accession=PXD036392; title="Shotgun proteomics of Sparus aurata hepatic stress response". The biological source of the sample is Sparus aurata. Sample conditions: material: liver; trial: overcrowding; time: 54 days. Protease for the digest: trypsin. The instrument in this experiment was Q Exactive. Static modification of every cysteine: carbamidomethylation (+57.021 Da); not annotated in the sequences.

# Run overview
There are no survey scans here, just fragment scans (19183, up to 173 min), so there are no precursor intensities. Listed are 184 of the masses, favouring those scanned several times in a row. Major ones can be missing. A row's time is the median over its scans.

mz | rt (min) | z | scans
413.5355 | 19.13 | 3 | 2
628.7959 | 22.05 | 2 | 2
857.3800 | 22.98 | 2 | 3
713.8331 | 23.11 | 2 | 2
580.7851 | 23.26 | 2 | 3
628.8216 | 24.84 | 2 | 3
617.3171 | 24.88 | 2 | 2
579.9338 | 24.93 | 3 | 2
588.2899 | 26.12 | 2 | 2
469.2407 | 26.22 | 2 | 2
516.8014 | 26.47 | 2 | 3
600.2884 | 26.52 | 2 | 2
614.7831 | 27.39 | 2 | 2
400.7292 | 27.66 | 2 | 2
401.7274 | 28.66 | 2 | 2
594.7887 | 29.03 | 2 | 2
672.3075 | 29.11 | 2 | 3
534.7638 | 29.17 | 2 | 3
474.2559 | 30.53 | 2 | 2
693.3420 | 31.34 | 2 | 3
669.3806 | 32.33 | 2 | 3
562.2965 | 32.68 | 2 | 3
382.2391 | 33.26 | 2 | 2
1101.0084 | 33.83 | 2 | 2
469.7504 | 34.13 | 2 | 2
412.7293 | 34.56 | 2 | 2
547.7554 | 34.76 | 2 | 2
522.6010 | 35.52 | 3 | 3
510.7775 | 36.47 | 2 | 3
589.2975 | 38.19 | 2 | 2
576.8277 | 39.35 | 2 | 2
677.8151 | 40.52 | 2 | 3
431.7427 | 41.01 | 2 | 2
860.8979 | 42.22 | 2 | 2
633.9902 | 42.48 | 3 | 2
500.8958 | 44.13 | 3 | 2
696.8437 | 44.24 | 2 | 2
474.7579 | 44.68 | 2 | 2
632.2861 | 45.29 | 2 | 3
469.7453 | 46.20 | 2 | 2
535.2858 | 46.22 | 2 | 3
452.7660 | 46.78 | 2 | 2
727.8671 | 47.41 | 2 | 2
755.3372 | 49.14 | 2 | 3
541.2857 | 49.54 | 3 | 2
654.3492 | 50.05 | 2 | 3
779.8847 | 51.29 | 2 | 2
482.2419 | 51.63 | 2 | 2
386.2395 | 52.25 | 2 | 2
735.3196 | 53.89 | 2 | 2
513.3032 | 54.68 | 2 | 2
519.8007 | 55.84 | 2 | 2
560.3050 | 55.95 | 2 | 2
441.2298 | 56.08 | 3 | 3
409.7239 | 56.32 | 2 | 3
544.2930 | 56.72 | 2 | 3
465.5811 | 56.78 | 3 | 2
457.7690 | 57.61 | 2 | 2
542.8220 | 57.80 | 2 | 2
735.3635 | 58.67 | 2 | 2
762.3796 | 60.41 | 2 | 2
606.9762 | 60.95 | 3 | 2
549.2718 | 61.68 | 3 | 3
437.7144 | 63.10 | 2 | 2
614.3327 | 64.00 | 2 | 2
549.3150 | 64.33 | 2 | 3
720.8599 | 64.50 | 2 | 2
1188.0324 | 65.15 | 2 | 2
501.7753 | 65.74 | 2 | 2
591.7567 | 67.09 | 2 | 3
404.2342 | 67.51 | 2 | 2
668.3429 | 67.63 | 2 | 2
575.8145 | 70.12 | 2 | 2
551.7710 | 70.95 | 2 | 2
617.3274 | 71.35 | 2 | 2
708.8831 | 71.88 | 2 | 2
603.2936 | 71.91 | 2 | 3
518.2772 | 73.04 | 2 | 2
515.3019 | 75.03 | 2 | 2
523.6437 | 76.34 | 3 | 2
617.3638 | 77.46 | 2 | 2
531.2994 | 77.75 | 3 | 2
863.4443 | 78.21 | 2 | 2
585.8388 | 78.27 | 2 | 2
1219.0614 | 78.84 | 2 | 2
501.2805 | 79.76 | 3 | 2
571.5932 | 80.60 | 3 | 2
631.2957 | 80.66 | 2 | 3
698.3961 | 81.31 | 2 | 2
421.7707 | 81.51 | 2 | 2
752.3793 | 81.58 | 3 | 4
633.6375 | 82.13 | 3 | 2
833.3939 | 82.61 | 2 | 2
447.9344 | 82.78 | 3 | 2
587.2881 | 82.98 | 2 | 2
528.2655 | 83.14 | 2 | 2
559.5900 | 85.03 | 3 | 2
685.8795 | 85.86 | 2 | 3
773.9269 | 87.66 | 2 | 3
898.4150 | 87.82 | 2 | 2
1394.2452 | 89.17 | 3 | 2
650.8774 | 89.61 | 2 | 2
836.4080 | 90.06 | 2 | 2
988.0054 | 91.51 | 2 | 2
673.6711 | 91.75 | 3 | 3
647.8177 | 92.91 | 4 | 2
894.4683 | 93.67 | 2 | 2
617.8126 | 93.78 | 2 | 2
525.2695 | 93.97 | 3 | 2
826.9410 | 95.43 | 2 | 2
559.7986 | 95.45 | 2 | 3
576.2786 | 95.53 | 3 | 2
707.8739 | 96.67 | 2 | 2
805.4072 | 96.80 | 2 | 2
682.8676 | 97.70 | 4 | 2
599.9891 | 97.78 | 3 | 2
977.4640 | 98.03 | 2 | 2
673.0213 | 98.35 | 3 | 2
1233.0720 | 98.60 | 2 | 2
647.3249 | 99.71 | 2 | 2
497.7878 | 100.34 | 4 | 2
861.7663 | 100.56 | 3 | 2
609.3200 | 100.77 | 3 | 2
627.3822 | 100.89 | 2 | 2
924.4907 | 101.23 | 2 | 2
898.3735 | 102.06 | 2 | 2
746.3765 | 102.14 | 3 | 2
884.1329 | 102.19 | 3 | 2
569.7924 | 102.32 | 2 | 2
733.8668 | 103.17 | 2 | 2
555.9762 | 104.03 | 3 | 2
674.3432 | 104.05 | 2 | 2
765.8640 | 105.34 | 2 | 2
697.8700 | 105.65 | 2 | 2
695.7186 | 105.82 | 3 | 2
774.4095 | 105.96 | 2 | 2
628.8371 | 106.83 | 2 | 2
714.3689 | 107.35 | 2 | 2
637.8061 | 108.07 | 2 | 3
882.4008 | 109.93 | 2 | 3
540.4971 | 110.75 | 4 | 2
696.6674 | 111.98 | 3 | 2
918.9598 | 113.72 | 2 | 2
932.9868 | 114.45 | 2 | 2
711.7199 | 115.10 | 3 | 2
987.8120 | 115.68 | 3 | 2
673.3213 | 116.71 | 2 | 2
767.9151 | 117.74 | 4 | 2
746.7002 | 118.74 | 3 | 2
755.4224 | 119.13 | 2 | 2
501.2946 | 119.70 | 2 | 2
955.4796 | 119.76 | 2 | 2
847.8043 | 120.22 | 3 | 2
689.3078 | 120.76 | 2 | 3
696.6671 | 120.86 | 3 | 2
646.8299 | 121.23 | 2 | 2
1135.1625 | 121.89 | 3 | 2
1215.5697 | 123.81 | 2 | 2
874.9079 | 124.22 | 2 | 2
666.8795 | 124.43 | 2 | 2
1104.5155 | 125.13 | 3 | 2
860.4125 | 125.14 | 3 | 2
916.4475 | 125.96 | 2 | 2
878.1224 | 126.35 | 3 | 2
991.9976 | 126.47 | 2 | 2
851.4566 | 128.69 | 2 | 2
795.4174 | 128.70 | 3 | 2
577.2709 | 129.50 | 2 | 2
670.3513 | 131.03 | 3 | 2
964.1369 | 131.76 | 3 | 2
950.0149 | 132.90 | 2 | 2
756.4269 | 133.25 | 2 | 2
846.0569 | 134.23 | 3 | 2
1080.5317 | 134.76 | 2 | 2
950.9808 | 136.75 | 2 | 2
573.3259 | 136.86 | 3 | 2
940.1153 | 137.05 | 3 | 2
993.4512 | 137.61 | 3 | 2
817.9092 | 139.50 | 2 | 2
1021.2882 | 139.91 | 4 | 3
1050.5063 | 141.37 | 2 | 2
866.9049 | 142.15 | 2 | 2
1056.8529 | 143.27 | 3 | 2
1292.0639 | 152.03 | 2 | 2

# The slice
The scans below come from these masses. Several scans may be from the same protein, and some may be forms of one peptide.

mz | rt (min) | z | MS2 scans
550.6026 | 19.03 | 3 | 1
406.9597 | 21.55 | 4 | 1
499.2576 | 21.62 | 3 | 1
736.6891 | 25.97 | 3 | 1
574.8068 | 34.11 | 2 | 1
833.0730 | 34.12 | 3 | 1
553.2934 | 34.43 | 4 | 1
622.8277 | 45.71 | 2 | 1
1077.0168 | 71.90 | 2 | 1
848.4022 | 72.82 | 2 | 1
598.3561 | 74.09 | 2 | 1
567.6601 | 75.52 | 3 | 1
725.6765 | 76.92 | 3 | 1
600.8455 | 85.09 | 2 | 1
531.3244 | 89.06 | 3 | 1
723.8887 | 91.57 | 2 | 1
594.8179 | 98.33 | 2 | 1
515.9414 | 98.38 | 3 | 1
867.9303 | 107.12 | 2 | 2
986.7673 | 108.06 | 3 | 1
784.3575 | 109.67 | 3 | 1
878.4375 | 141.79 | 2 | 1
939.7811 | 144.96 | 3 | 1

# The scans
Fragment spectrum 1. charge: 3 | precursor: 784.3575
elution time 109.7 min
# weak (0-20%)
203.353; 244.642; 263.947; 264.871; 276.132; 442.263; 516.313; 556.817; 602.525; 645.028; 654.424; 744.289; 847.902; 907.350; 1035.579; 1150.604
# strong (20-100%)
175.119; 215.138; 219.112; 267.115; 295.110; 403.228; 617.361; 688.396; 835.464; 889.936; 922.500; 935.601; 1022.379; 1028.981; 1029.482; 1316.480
Assigned peaks:
y1: 175.119
internal TL: 215.138
internal FA: 219.112
a2: 267.115
b2: 295.110
y3: 403.228
y4: 516.313
y5: 617.361
y6: 688.396
y7: 835.464
y15^2+: 889.936
y8: 922.500
y17^2+: 1028.981
y17^2+ M+1: 1029.482
y9: 1035.579
y10: 1150.604
b10: 1316.480
Shortlist:
* YMYDNRENDDISFATLVER | 99%
From: glutamine--fructose-6-phosphate transaminase (isomerizing) (GFPT1, A0A671UJ77)

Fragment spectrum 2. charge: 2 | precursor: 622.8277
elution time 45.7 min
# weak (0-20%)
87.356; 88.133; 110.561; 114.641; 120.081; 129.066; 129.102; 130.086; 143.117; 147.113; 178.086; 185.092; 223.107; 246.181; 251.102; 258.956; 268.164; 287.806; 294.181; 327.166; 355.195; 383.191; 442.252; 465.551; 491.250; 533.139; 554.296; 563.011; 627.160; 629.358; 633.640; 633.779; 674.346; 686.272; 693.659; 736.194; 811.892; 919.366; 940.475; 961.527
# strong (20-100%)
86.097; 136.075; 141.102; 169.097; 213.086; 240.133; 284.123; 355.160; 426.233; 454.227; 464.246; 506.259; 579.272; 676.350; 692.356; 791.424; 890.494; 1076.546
Assigned peaks:
Imm-L/I: 86.097
a2: 141.102
b2: 169.097
internal PD-CO: 185.092
internal PD: 213.086
b3: 284.123
a4: 327.166
b4: 355.160
internal PDAV: 383.191
a5: 426.233
b5: 454.227
y4: 464.246
y5: 579.272
y6-H2O: 674.346
y6: 692.356
y7: 791.424
y8: 890.494
y9: 961.527
y10: 1076.546
Shortlist:
* APDAVVIDSTTR | 99%
From: Peroxisomal multifunctional enzyme type 2 (HSD17B4, A0A671UV56)

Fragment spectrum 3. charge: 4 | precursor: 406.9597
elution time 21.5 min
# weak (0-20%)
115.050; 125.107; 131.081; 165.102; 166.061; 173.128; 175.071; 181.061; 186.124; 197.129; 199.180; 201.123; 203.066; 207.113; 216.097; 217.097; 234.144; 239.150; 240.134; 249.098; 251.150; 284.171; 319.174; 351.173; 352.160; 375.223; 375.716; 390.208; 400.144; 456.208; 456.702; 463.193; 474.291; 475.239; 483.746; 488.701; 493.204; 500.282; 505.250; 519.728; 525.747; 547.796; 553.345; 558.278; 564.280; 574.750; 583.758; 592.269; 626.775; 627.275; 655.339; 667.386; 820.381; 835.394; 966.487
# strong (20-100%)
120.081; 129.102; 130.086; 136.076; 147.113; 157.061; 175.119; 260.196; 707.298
Assigned peaks:
y1-H2O: 129.102
y1-NH3: 130.086
y1: 147.113
a2: 173.128
b2: 201.123
y2: 260.196
internal HVD: 352.160
y3: 375.223
y4: 474.291
y8^2+: 483.746
internal PEEH: 493.204
y9^2+: 547.796
internal PEEHV: 592.269
y11^2+: 655.339
internal PEEHVD: 707.298
y8: 966.487
Shortlist:
* LSDSQKPEEHVDIK | 99%
From: Bridge-like lipid transfer protein family member 3B (BLTP3B, A0A671VSM0)

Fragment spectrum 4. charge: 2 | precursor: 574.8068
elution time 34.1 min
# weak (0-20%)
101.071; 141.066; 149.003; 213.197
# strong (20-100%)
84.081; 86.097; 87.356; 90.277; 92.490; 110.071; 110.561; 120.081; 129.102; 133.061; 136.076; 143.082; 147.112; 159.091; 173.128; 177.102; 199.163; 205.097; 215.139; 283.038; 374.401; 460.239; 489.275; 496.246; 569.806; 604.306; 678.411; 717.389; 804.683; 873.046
Assigned peaks:
Imm-K-NH3: 84.081
Imm-L/I: 86.097
Imm-Q: 101.071
Imm-F: 120.081
y1-H2O: 129.102
y1: 147.112
a2: 177.102
b2: 205.097
y4: 489.275
y5: 604.306
y6: 717.389
Shortlist:
* GFVQLDEGRK | 99%
From: Arginine--tRNA ligase, cytoplasmic (RARS1, A0A671U902)

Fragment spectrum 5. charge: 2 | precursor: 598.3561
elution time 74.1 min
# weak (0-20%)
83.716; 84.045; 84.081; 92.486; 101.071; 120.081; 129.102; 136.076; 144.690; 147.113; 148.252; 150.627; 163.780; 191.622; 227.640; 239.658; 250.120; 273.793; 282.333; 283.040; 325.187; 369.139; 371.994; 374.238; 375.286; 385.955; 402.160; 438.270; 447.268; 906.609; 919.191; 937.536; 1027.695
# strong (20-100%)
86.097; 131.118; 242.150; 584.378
Assigned peaks:
Imm-E-H2O: 84.045
Imm-K-NH3: 84.081
Imm-L/I: 86.097
Imm-Q: 101.071
y1-H2O: 129.102
y1: 147.113
b2: 242.150
internal PIN: 325.187
y3: 374.238
internal LPIN: 438.270
y5: 584.378
y8-NH3: 937.536
Shortlist:
* IQQELPINIK | 90%
From: Cytosolic non-specific dipeptidase (CNDP2, A0A671W6L7)

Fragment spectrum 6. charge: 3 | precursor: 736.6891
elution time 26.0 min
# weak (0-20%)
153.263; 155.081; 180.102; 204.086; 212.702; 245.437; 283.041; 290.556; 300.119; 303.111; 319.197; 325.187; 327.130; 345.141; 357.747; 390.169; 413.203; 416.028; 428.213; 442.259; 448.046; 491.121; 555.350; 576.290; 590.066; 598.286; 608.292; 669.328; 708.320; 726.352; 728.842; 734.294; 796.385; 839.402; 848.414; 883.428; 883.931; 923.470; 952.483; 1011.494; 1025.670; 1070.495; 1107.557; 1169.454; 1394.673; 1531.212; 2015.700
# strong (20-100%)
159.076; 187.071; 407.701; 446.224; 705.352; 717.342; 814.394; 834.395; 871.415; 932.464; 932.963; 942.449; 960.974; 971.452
Assigned peaks:
internal GP: 155.081
a2: 159.076
b2: 187.071
internal P[Oxidation]GE: 300.119
b4-H2O: 327.130
b4: 345.141
y8^2+: 407.701
internal P[Oxidation]GEL: 413.203
y4-H2O: 428.213
y4: 446.224
b13^2+: 598.286
b15^2+: 669.328
y7: 717.342
b8: 726.352
y8-H2O: 796.385
y8: 814.394
b9: 839.402
y18^2+: 848.414
y9: 871.415
y19^2+: 883.931
y20-H2O^2+: 923.470
y20^2+: 932.464
y20^2+ M+1: 932.963
y10: 942.449
y21^2+: 960.974
y22^2+: 1011.494
y12: 1070.495
b16: 1394.673
Shortlist:
* GETGPAGRP[Oxidation]GELGAAGPP[Oxidation]GTP[Oxidation]GEK | 70%
From: Collagen, type I, alpha 1a (col1a1a, A0A671YMN4), if the peptide is right

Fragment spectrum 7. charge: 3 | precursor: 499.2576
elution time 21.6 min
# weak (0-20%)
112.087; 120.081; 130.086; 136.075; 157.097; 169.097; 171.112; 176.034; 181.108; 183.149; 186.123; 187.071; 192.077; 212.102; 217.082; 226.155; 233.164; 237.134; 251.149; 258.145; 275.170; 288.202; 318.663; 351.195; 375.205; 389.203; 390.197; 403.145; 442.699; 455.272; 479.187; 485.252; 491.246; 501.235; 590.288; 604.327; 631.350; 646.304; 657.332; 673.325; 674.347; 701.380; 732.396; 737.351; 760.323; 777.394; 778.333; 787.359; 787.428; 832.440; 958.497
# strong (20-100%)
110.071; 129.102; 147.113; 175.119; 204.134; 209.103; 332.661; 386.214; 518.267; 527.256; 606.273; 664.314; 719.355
Assigned peaks:
Imm-H: 110.071
Imm-R-NH3: 112.087
y1-H2O: 129.102
y1-NH3: 130.086
y1: 147.113
y2-H2O: 186.123
internal EG: 187.071
y2: 204.134
internal SE: 217.082
internal HI: 251.149
b6^2+: 332.661
b7^2+: 389.203
y4: 390.197
internal SEGE: 403.145
y9^2+: 485.252
b5: 527.256
y6: 606.273
b6-H2O: 646.304
b6: 664.314
y7: 719.355
b7: 777.394
y8: 832.440
Shortlist:
* RASPDHIISEGEGK | 90%
From: Sulfurtransferase (TST, A0A671WJ80)

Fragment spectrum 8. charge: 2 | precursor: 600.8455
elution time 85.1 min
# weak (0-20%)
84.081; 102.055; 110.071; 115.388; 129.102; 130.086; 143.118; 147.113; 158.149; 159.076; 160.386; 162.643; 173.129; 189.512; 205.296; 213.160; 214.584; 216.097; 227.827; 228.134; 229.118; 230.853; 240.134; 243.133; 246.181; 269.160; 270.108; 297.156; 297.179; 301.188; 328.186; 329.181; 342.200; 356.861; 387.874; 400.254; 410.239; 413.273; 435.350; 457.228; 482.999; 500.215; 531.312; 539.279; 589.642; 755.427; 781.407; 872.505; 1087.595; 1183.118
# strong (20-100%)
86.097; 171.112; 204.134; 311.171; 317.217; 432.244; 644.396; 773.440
Assigned peaks:
Imm-K-NH3: 84.081
Imm-L/I: 86.097
Imm-E: 102.055
y1-H2O: 129.102
y1-NH3: 130.086
a2: 143.118
y1: 147.113
internal GT: 159.076
b2: 171.112
y2: 204.134
internal LV: 213.160
internal GGT: 216.097
b3: 228.134
internal VE: 229.118
internal EL: 243.133
a4: 301.188
b4-H2O: 311.171
y3: 317.217
internal LVD: 328.186
b4: 329.181
internal VEL: 342.200
b5-H2O: 410.239
y4: 432.244
internal ELVD: 457.228
y5: 531.312
b6-H2O: 539.279
y6: 644.396
y7-H2O: 755.427
y7: 773.440
y8: 872.505
y11: 1087.595
Shortlist:
* LGGTVELVDIGK | 99%
From: Cytosolic non-specific dipeptidase (CNDP2, A0A671W6L7)

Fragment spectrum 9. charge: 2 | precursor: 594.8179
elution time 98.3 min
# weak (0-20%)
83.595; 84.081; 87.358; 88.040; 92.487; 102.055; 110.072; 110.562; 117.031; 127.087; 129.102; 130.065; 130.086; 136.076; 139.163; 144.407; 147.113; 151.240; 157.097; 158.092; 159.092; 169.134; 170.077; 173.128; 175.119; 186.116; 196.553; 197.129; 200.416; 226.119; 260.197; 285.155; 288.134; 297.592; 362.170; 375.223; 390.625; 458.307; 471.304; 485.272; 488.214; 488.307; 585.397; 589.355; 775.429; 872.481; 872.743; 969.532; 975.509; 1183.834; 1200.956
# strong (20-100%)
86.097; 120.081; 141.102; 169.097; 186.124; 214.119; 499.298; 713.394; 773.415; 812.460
Assigned peaks:
Imm-K-NH3: 84.081
Imm-L/I: 86.097
Imm-D: 88.040
Imm-E: 102.055
y1-H2O: 129.102
y1-NH3: 130.086
y1: 147.113
Imm-W: 159.092
a2: 186.124
b2: 214.119
y2: 260.197
b3: 285.155
y3: 375.223
internal AEWT: 488.214
y4: 488.307
y5: 589.355
y6: 775.429
y8: 975.509
Shortlist:
* NVAEWTIDLK | 99%
From: Peroxisomal multifunctional enzyme type 2 (HSD17B4, A0A671UV56)

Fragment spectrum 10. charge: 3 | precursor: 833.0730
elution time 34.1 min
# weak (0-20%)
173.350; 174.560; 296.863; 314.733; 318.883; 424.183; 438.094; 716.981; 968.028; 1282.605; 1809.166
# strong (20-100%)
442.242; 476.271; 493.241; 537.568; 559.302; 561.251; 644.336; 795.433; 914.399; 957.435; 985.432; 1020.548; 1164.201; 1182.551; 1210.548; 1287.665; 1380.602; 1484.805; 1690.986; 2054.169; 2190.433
Assigned peaks:
internal PGAP[Oxidation]GP: 493.241
y13^2+: 559.302
b13-H2O^2+: 561.251
y15^2+: 644.336
y9: 795.433
b10: 914.399
a11: 957.435
b11: 985.432
y12: 1020.548
a14: 1182.551
b14: 1210.548
y15: 1287.665
b16: 1380.602
Shortlist:
* GDRGETGPSGAPGAP[Oxidation]GPPGAP[Oxidation]GPVGPAGK | 35%
From: Collagen, type I, alpha 1a (col1a1a, A0A671YMN4), if the peptide is right

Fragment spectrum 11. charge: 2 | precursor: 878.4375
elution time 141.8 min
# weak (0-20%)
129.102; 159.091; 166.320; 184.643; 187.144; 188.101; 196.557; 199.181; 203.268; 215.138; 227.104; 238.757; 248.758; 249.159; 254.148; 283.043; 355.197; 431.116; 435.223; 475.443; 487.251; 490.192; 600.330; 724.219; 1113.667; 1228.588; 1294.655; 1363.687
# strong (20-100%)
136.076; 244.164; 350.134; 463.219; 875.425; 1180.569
Assigned peaks:
y1-H2O: 129.102
Imm-Y: 136.076
internal EP: 227.104
y2: 244.164
b3: 350.134
y3-H2O: 355.197
a4: 435.223
b4: 463.219
y4: 487.251
y5: 600.330
y8: 875.425
y11: 1180.569
Shortlist:
* ADYIISAFGSMLNEPK | 90%
From: Dihydropyrimidine dehydrogenase [NADP(+)] (DPYD, A0A671UTQ1)

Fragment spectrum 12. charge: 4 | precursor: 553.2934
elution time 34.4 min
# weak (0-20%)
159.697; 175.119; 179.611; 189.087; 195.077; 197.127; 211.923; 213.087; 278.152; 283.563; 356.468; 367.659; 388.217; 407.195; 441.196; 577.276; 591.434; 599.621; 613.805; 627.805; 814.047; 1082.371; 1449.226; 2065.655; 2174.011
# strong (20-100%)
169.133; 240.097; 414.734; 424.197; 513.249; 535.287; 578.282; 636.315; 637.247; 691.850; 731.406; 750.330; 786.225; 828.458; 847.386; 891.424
Assigned peaks:
y4: 388.217
y8^2+: 414.734
b9^2+: 513.249
y5: 535.287
b10^2+: 577.276
b11^2+: 627.805
b12^2+: 691.850
y7: 731.406
y8: 828.458
Shortlist:
* RPSGQMRPDQTKPPVFGPSK | 90%
From: Fumarylacetoacetase (FAH, A0A671THB9)

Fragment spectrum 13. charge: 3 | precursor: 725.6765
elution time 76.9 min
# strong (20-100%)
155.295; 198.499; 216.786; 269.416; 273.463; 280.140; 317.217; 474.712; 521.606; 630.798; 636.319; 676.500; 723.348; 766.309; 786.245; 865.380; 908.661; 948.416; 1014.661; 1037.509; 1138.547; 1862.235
Assigned peaks:
b3: 280.140
y3: 317.217
b11-H2O^2+: 474.712
y6: 636.319
y7: 723.348
b9: 766.309
b10: 865.380
b11-H2O: 948.416
y10: 1037.509
y11: 1138.547
Shortlist:
* AAHEGGADGVTATNTVSGMMGLK | 90%
From: Dihydropyrimidine dehydrogenase [NADP(+)] (DPYD, A0A671UTQ1)

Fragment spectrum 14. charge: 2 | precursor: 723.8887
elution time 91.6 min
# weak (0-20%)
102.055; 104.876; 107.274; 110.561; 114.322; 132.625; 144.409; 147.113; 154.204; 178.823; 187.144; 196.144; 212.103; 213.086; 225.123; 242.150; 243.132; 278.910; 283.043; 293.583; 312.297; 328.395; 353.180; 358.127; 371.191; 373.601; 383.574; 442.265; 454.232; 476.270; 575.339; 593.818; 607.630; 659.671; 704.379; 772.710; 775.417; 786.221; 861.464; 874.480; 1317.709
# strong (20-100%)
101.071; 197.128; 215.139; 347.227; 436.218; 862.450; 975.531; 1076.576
Assigned peaks:
Imm-Q: 101.071
a1: 102.055
y1: 147.113
a2: 215.139
b2-H2O: 225.123
internal IQ: 242.150
b2: 243.132
y3: 347.227
b3-H2O: 353.180
b3: 371.191
b4-H2O: 454.232
y4: 476.270
y5: 575.339
y11-H2O^2+: 593.818
y6: 704.379
y7: 775.417
y8: 862.450
y9: 975.531
y10: 1076.576
y12: 1317.709
Shortlist:
* EIQTLSAEVESLK | 99%
From: Arginine--tRNA ligase, cytoplasmic (RARS1, A0A671U902)

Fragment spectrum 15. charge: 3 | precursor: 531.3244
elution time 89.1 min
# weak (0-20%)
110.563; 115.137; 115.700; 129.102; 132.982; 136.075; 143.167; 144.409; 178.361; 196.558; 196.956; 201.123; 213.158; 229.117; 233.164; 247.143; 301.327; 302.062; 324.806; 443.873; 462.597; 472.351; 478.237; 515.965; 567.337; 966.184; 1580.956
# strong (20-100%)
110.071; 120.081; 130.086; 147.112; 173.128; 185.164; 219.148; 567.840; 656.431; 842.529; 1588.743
Assigned peaks:
Imm-H: 110.071
Imm-F: 120.081
y1-H2O: 129.102
y1-NH3: 130.086
y1: 147.112
y3^2+: 173.128
a2: 185.164
internal TV: 201.123
b2: 213.158
internal VF-CO: 219.148
internal VF: 247.143
internal PGHSV: 478.237
y11^2+: 567.337
y11^2+ M+1: 567.840
y6: 656.431
y8: 842.529
Shortlist:
* IVFVPGHSVPLTVVK | 90%
From: Arginine--tRNA ligase, cytoplasmic (RARS1, A0A671U902)

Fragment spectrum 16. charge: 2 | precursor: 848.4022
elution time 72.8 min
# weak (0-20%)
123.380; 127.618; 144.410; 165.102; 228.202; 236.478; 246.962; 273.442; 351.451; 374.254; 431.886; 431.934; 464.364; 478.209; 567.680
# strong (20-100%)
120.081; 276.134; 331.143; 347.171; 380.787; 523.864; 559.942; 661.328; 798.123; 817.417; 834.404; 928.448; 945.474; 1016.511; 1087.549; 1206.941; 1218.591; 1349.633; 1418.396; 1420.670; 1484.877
Assigned peaks:
Imm-F: 120.081
b2: 276.134
internal QAM: 331.143
b3: 347.171
b4: 478.209
y6: 661.328
y8: 817.417
y9-NH3: 928.448
y9: 945.474
y10: 1016.511
y11: 1087.549
y12: 1218.591
y13: 1349.633
y14: 1420.670
Shortlist:
* FQAMMAAQGVANETAR | 75%

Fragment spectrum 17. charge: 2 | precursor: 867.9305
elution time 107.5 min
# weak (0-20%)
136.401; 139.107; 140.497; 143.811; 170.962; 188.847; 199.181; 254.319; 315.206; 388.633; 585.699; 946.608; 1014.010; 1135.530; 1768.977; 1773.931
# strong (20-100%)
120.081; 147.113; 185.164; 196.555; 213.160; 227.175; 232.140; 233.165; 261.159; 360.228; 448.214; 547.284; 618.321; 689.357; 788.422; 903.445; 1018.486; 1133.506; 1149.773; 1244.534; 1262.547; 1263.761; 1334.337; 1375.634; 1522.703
Assigned peaks:
Imm-F: 120.081
a2: 185.164
b2: 213.160
y2: 232.140
internal IF-CO: 233.165
internal IF: 261.159
b3: 360.228
y4: 448.214
y5: 547.284
y6: 618.321
y7: 689.357
y8: 788.422
y9: 903.445
y10: 1018.486
y11: 1133.506
y12-H2O: 1244.534
y12: 1262.547
y13: 1375.634
y14: 1522.703
Shortlist:
* VIFLEDDDVAAVSEGR | 99%
From: glutamine--fructose-6-phosphate transaminase (isomerizing) (GFPT1, A0A671UJ77)

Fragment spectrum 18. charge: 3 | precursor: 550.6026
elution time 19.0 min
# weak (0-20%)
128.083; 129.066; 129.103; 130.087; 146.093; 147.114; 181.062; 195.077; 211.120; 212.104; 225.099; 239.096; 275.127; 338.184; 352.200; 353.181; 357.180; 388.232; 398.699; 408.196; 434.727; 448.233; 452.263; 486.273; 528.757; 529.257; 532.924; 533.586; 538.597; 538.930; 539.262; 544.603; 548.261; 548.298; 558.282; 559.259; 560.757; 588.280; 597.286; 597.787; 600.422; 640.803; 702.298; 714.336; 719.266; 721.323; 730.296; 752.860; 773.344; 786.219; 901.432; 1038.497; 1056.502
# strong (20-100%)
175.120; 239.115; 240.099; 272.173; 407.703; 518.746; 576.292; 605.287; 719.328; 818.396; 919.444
Assigned peaks:
y1: 175.120
internal SH: 225.099
b2-H2O: 239.115
b2-NH3: 240.099
internal HH: 275.127
internal LSH: 338.184
b3-H2O: 352.200
b3-NH3: 353.181
b6-H2O^2+: 357.180
y3: 388.232
b7-H2O^2+: 407.703
b7-NH3^2+: 408.196
y9^2+: 528.757
y9^2+ M+1: 529.257
p-H2O^3+: 544.603
y4: 548.261
b5-H2O: 576.292
y10-H2O^2+: 588.280
y10^2+: 597.286
y5: 605.287
y11^2+: 640.803
y6-NH3: 702.298
b6-NH3: 714.336
y6: 719.328
y13-NH3^2+: 752.860
y7: 818.396
y8-H2O: 901.432
y8: 919.444
y9-H2O: 1038.497
y9: 1056.502
Shortlist:
* QQLSHHTVNGCNVR | 99%
From: Fumarylacetoacetase (FAH, A0A671THB9)

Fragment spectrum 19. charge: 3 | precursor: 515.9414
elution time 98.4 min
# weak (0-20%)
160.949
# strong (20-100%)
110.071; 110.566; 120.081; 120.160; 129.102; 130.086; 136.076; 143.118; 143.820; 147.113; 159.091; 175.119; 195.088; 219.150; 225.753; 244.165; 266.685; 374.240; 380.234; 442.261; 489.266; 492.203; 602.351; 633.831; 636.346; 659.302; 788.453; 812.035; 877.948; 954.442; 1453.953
Assigned peaks:
Imm-H: 110.071
Imm-F: 120.081
y1-H2O: 129.102
y1-NH3: 130.086
y1: 147.113
internal GH: 195.088
a2: 219.150
y4: 374.240
y5: 489.266
y6: 602.351
b6: 659.302
y8: 788.453
Shortlist:
* VFGHSMVSVLDGGLK | 90%
From: Sulfurtransferase (TST, A0A671WJ80)

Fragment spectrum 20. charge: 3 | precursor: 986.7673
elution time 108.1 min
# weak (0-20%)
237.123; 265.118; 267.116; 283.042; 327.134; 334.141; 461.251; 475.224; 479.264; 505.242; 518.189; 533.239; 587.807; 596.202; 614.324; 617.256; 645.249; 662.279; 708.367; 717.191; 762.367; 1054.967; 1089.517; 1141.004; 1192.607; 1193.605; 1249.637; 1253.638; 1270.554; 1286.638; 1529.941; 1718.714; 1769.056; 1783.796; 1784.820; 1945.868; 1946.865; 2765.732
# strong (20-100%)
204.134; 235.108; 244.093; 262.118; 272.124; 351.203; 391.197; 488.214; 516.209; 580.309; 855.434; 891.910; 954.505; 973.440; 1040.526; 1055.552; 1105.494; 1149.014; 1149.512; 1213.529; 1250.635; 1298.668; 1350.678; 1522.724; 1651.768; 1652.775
Assigned peaks:
y2: 204.134
internal TY-CO: 237.123
internal NE: 244.093
internal FN: 262.118
internal TY: 265.118
b3: 272.124
internal YY: 327.134
y3: 351.203
y4-H2O: 461.251
y4: 479.264
a5: 505.242
b5-NH3: 516.209
b5: 533.239
y5: 580.309
y10-H2O^2+: 587.807
b6-NH3: 645.249
b6: 662.279
y6: 708.367
y7: 855.434
y16^2+: 891.910
y8: 954.505
y17^2+: 973.440
y18^2+: 1054.967
y9: 1055.552
y19^2+: 1105.494
y20^2+: 1149.014
y20^2+ M+1: 1149.512
y10: 1192.607
y10 M+1: 1193.605
y21^2+: 1213.529
y11: 1249.637
y22^2+: 1270.554
y12: 1350.678
y14: 1522.724
y15: 1651.768
y15 M+1: 1652.775
y17: 1945.868
y17 M+1: 1946.865
Shortlist:
* VGDFNESTYYMEGDTGHTVFQTQFGK | 99%
From: Beta-ureidopropionase (UPB1, A0A671XIF1)

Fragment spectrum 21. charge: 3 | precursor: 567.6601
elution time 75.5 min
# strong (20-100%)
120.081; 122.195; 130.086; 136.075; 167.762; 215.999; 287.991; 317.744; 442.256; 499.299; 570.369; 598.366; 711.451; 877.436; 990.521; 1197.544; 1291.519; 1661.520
Assigned peaks:
b4: 499.299
a5: 570.369
b5: 598.366
b6: 711.451
y8: 877.436
y9: 990.521
Shortlist:
* RTLQVLLSANESTLR | 90%
From: Fumarylacetoacetase (FAH, A0A671THB9)

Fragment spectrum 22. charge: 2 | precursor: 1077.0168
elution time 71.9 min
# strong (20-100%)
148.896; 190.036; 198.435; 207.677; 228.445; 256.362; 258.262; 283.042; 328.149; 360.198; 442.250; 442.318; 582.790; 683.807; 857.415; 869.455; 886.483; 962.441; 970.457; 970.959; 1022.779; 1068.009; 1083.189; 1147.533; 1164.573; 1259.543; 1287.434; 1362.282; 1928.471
Assigned peaks:
internal PET: 328.149
y3: 360.198
y9^2+: 582.790
y14^2+: 857.415
y7-NH3: 869.455
y7: 886.483
y16^2+: 970.457
p-H2O^2+: 1068.009
y9: 1164.573
Shortlist:
* VNPETGYIDYDRLQENAR | 90%
From: Serine hydroxymethyltransferase (SHMT1, A0A671WIA5)

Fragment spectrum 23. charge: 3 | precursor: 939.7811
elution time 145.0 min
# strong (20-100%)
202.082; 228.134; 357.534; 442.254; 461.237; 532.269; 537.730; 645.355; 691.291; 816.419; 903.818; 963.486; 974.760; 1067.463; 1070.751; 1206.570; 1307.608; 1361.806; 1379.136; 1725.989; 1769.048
Assigned peaks:
b2: 202.082
internal NL: 228.134
y4: 461.237
y5: 532.269
y6: 645.355
y8: 816.419
y9: 963.486
b11-NH3: 1067.463
y11: 1206.570
y12: 1307.608
Shortlist:
* SNTNPDDLGGLANQLTNEFGNLANEAK | 90%
From: Talin 1 (TLN1, A0A671YDV1)

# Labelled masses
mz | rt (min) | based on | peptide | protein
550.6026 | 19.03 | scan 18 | QQLSHHTVNGCNVR | FAH
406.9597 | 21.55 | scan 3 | LSDSQKPEEHVDIK | BLTP3B
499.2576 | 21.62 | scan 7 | RASPDHIISEGEGK | TST
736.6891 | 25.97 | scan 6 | GETGPAGRP[Oxidation]GELGAAGPP[Oxidation]GTP[Oxidation]GEK (uncertain) | col1a1a, if the peptide is right
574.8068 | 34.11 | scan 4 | GFVQLDEGRK | RARS1
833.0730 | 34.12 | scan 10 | GDRGETGPSGAPGAP[Oxidation]GPPGAP[Oxidation]GPVGPAGK (only a guess) | col1a1a, if the peptide is right
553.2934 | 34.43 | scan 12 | RPSGQMRPDQTKPPVFGPSK | FAH
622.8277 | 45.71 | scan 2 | APDAVVIDSTTR | HSD17B4
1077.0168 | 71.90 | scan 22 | VNPETGYIDYDRLQENAR | SHMT1
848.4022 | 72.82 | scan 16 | FQAMMAAQGVANETAR (uncertain) | -
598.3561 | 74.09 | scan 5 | IQQELPINIK | CNDP2
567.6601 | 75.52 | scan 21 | RTLQVLLSANESTLR | FAH
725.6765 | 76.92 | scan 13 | AAHEGGADGVTATNTVSGMMGLK | DPYD
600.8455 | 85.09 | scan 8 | LGGTVELVDIGK | CNDP2
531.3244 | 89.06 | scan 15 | IVFVPGHSVPLTVVK | RARS1
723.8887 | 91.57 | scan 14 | EIQTLSAEVESLK | RARS1
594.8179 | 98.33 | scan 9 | NVAEWTIDLK | HSD17B4
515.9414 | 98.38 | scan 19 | VFGHSMVSVLDGGLK | TST
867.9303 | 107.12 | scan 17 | VIFLEDDDVAAVSEGR | GFPT1
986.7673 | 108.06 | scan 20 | VGDFNESTYYMEGDTGHTVFQTQFGK | UPB1
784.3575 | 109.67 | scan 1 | YMYDNRENDDISFATLVER | GFPT1
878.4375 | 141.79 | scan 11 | ADYIISAFGSMLNEPK | DPYD
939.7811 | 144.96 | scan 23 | SNTNPDDLGGLANQLTNEFGNLANEAK | TLN1

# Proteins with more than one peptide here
- Scans 1 and 17: 2 peptides of glutamine--fructose-6-phosphate transaminase (isomerizing) (GFPT1, A0A671UJ77). These scans cover residues 158-176 and 274-289 of its 682 residues.
- Scans 2 and 9: 2 peptides of Peroxisomal multifunctional enzyme type 2 (HSD17B4, A0A671UV56). These scans cover residues 487-498 and 659-668 of its 735 residues.
- Scans 4, 14 and 15: 3 peptides of Arginine--tRNA ligase, cytoplasmic (RARS1, A0A671U902). These scans cover residues 26-38 and 361-385 of its 668 residues.
- Scans 5 and 8: 2 peptides of Cytosolic non-specific dipeptidase (CNDP2, A0A671W6L7). These scans cover residues 55-66 and 150-159 of its 474 residues.
- Scans 7 and 19: 2 peptides of Sulfurtransferase (TST, A0A671WJ80). These scans cover residues 144-158 and 307-320 of its 322 residues.
- Scans 11 and 13: 2 peptides of Dihydropyrimidine dehydrogenase [NADP(+)] (DPYD, A0A671UTQ1). These scans cover residues 428-443 and 720-742 of its 1020 residues.
- Scans 12, 18 and 21: 3 peptides of Fumarylacetoacetase (FAH, A0A671THB9). These scans cover residues 83-97, 175-194 and 328-341 of its 418 residues.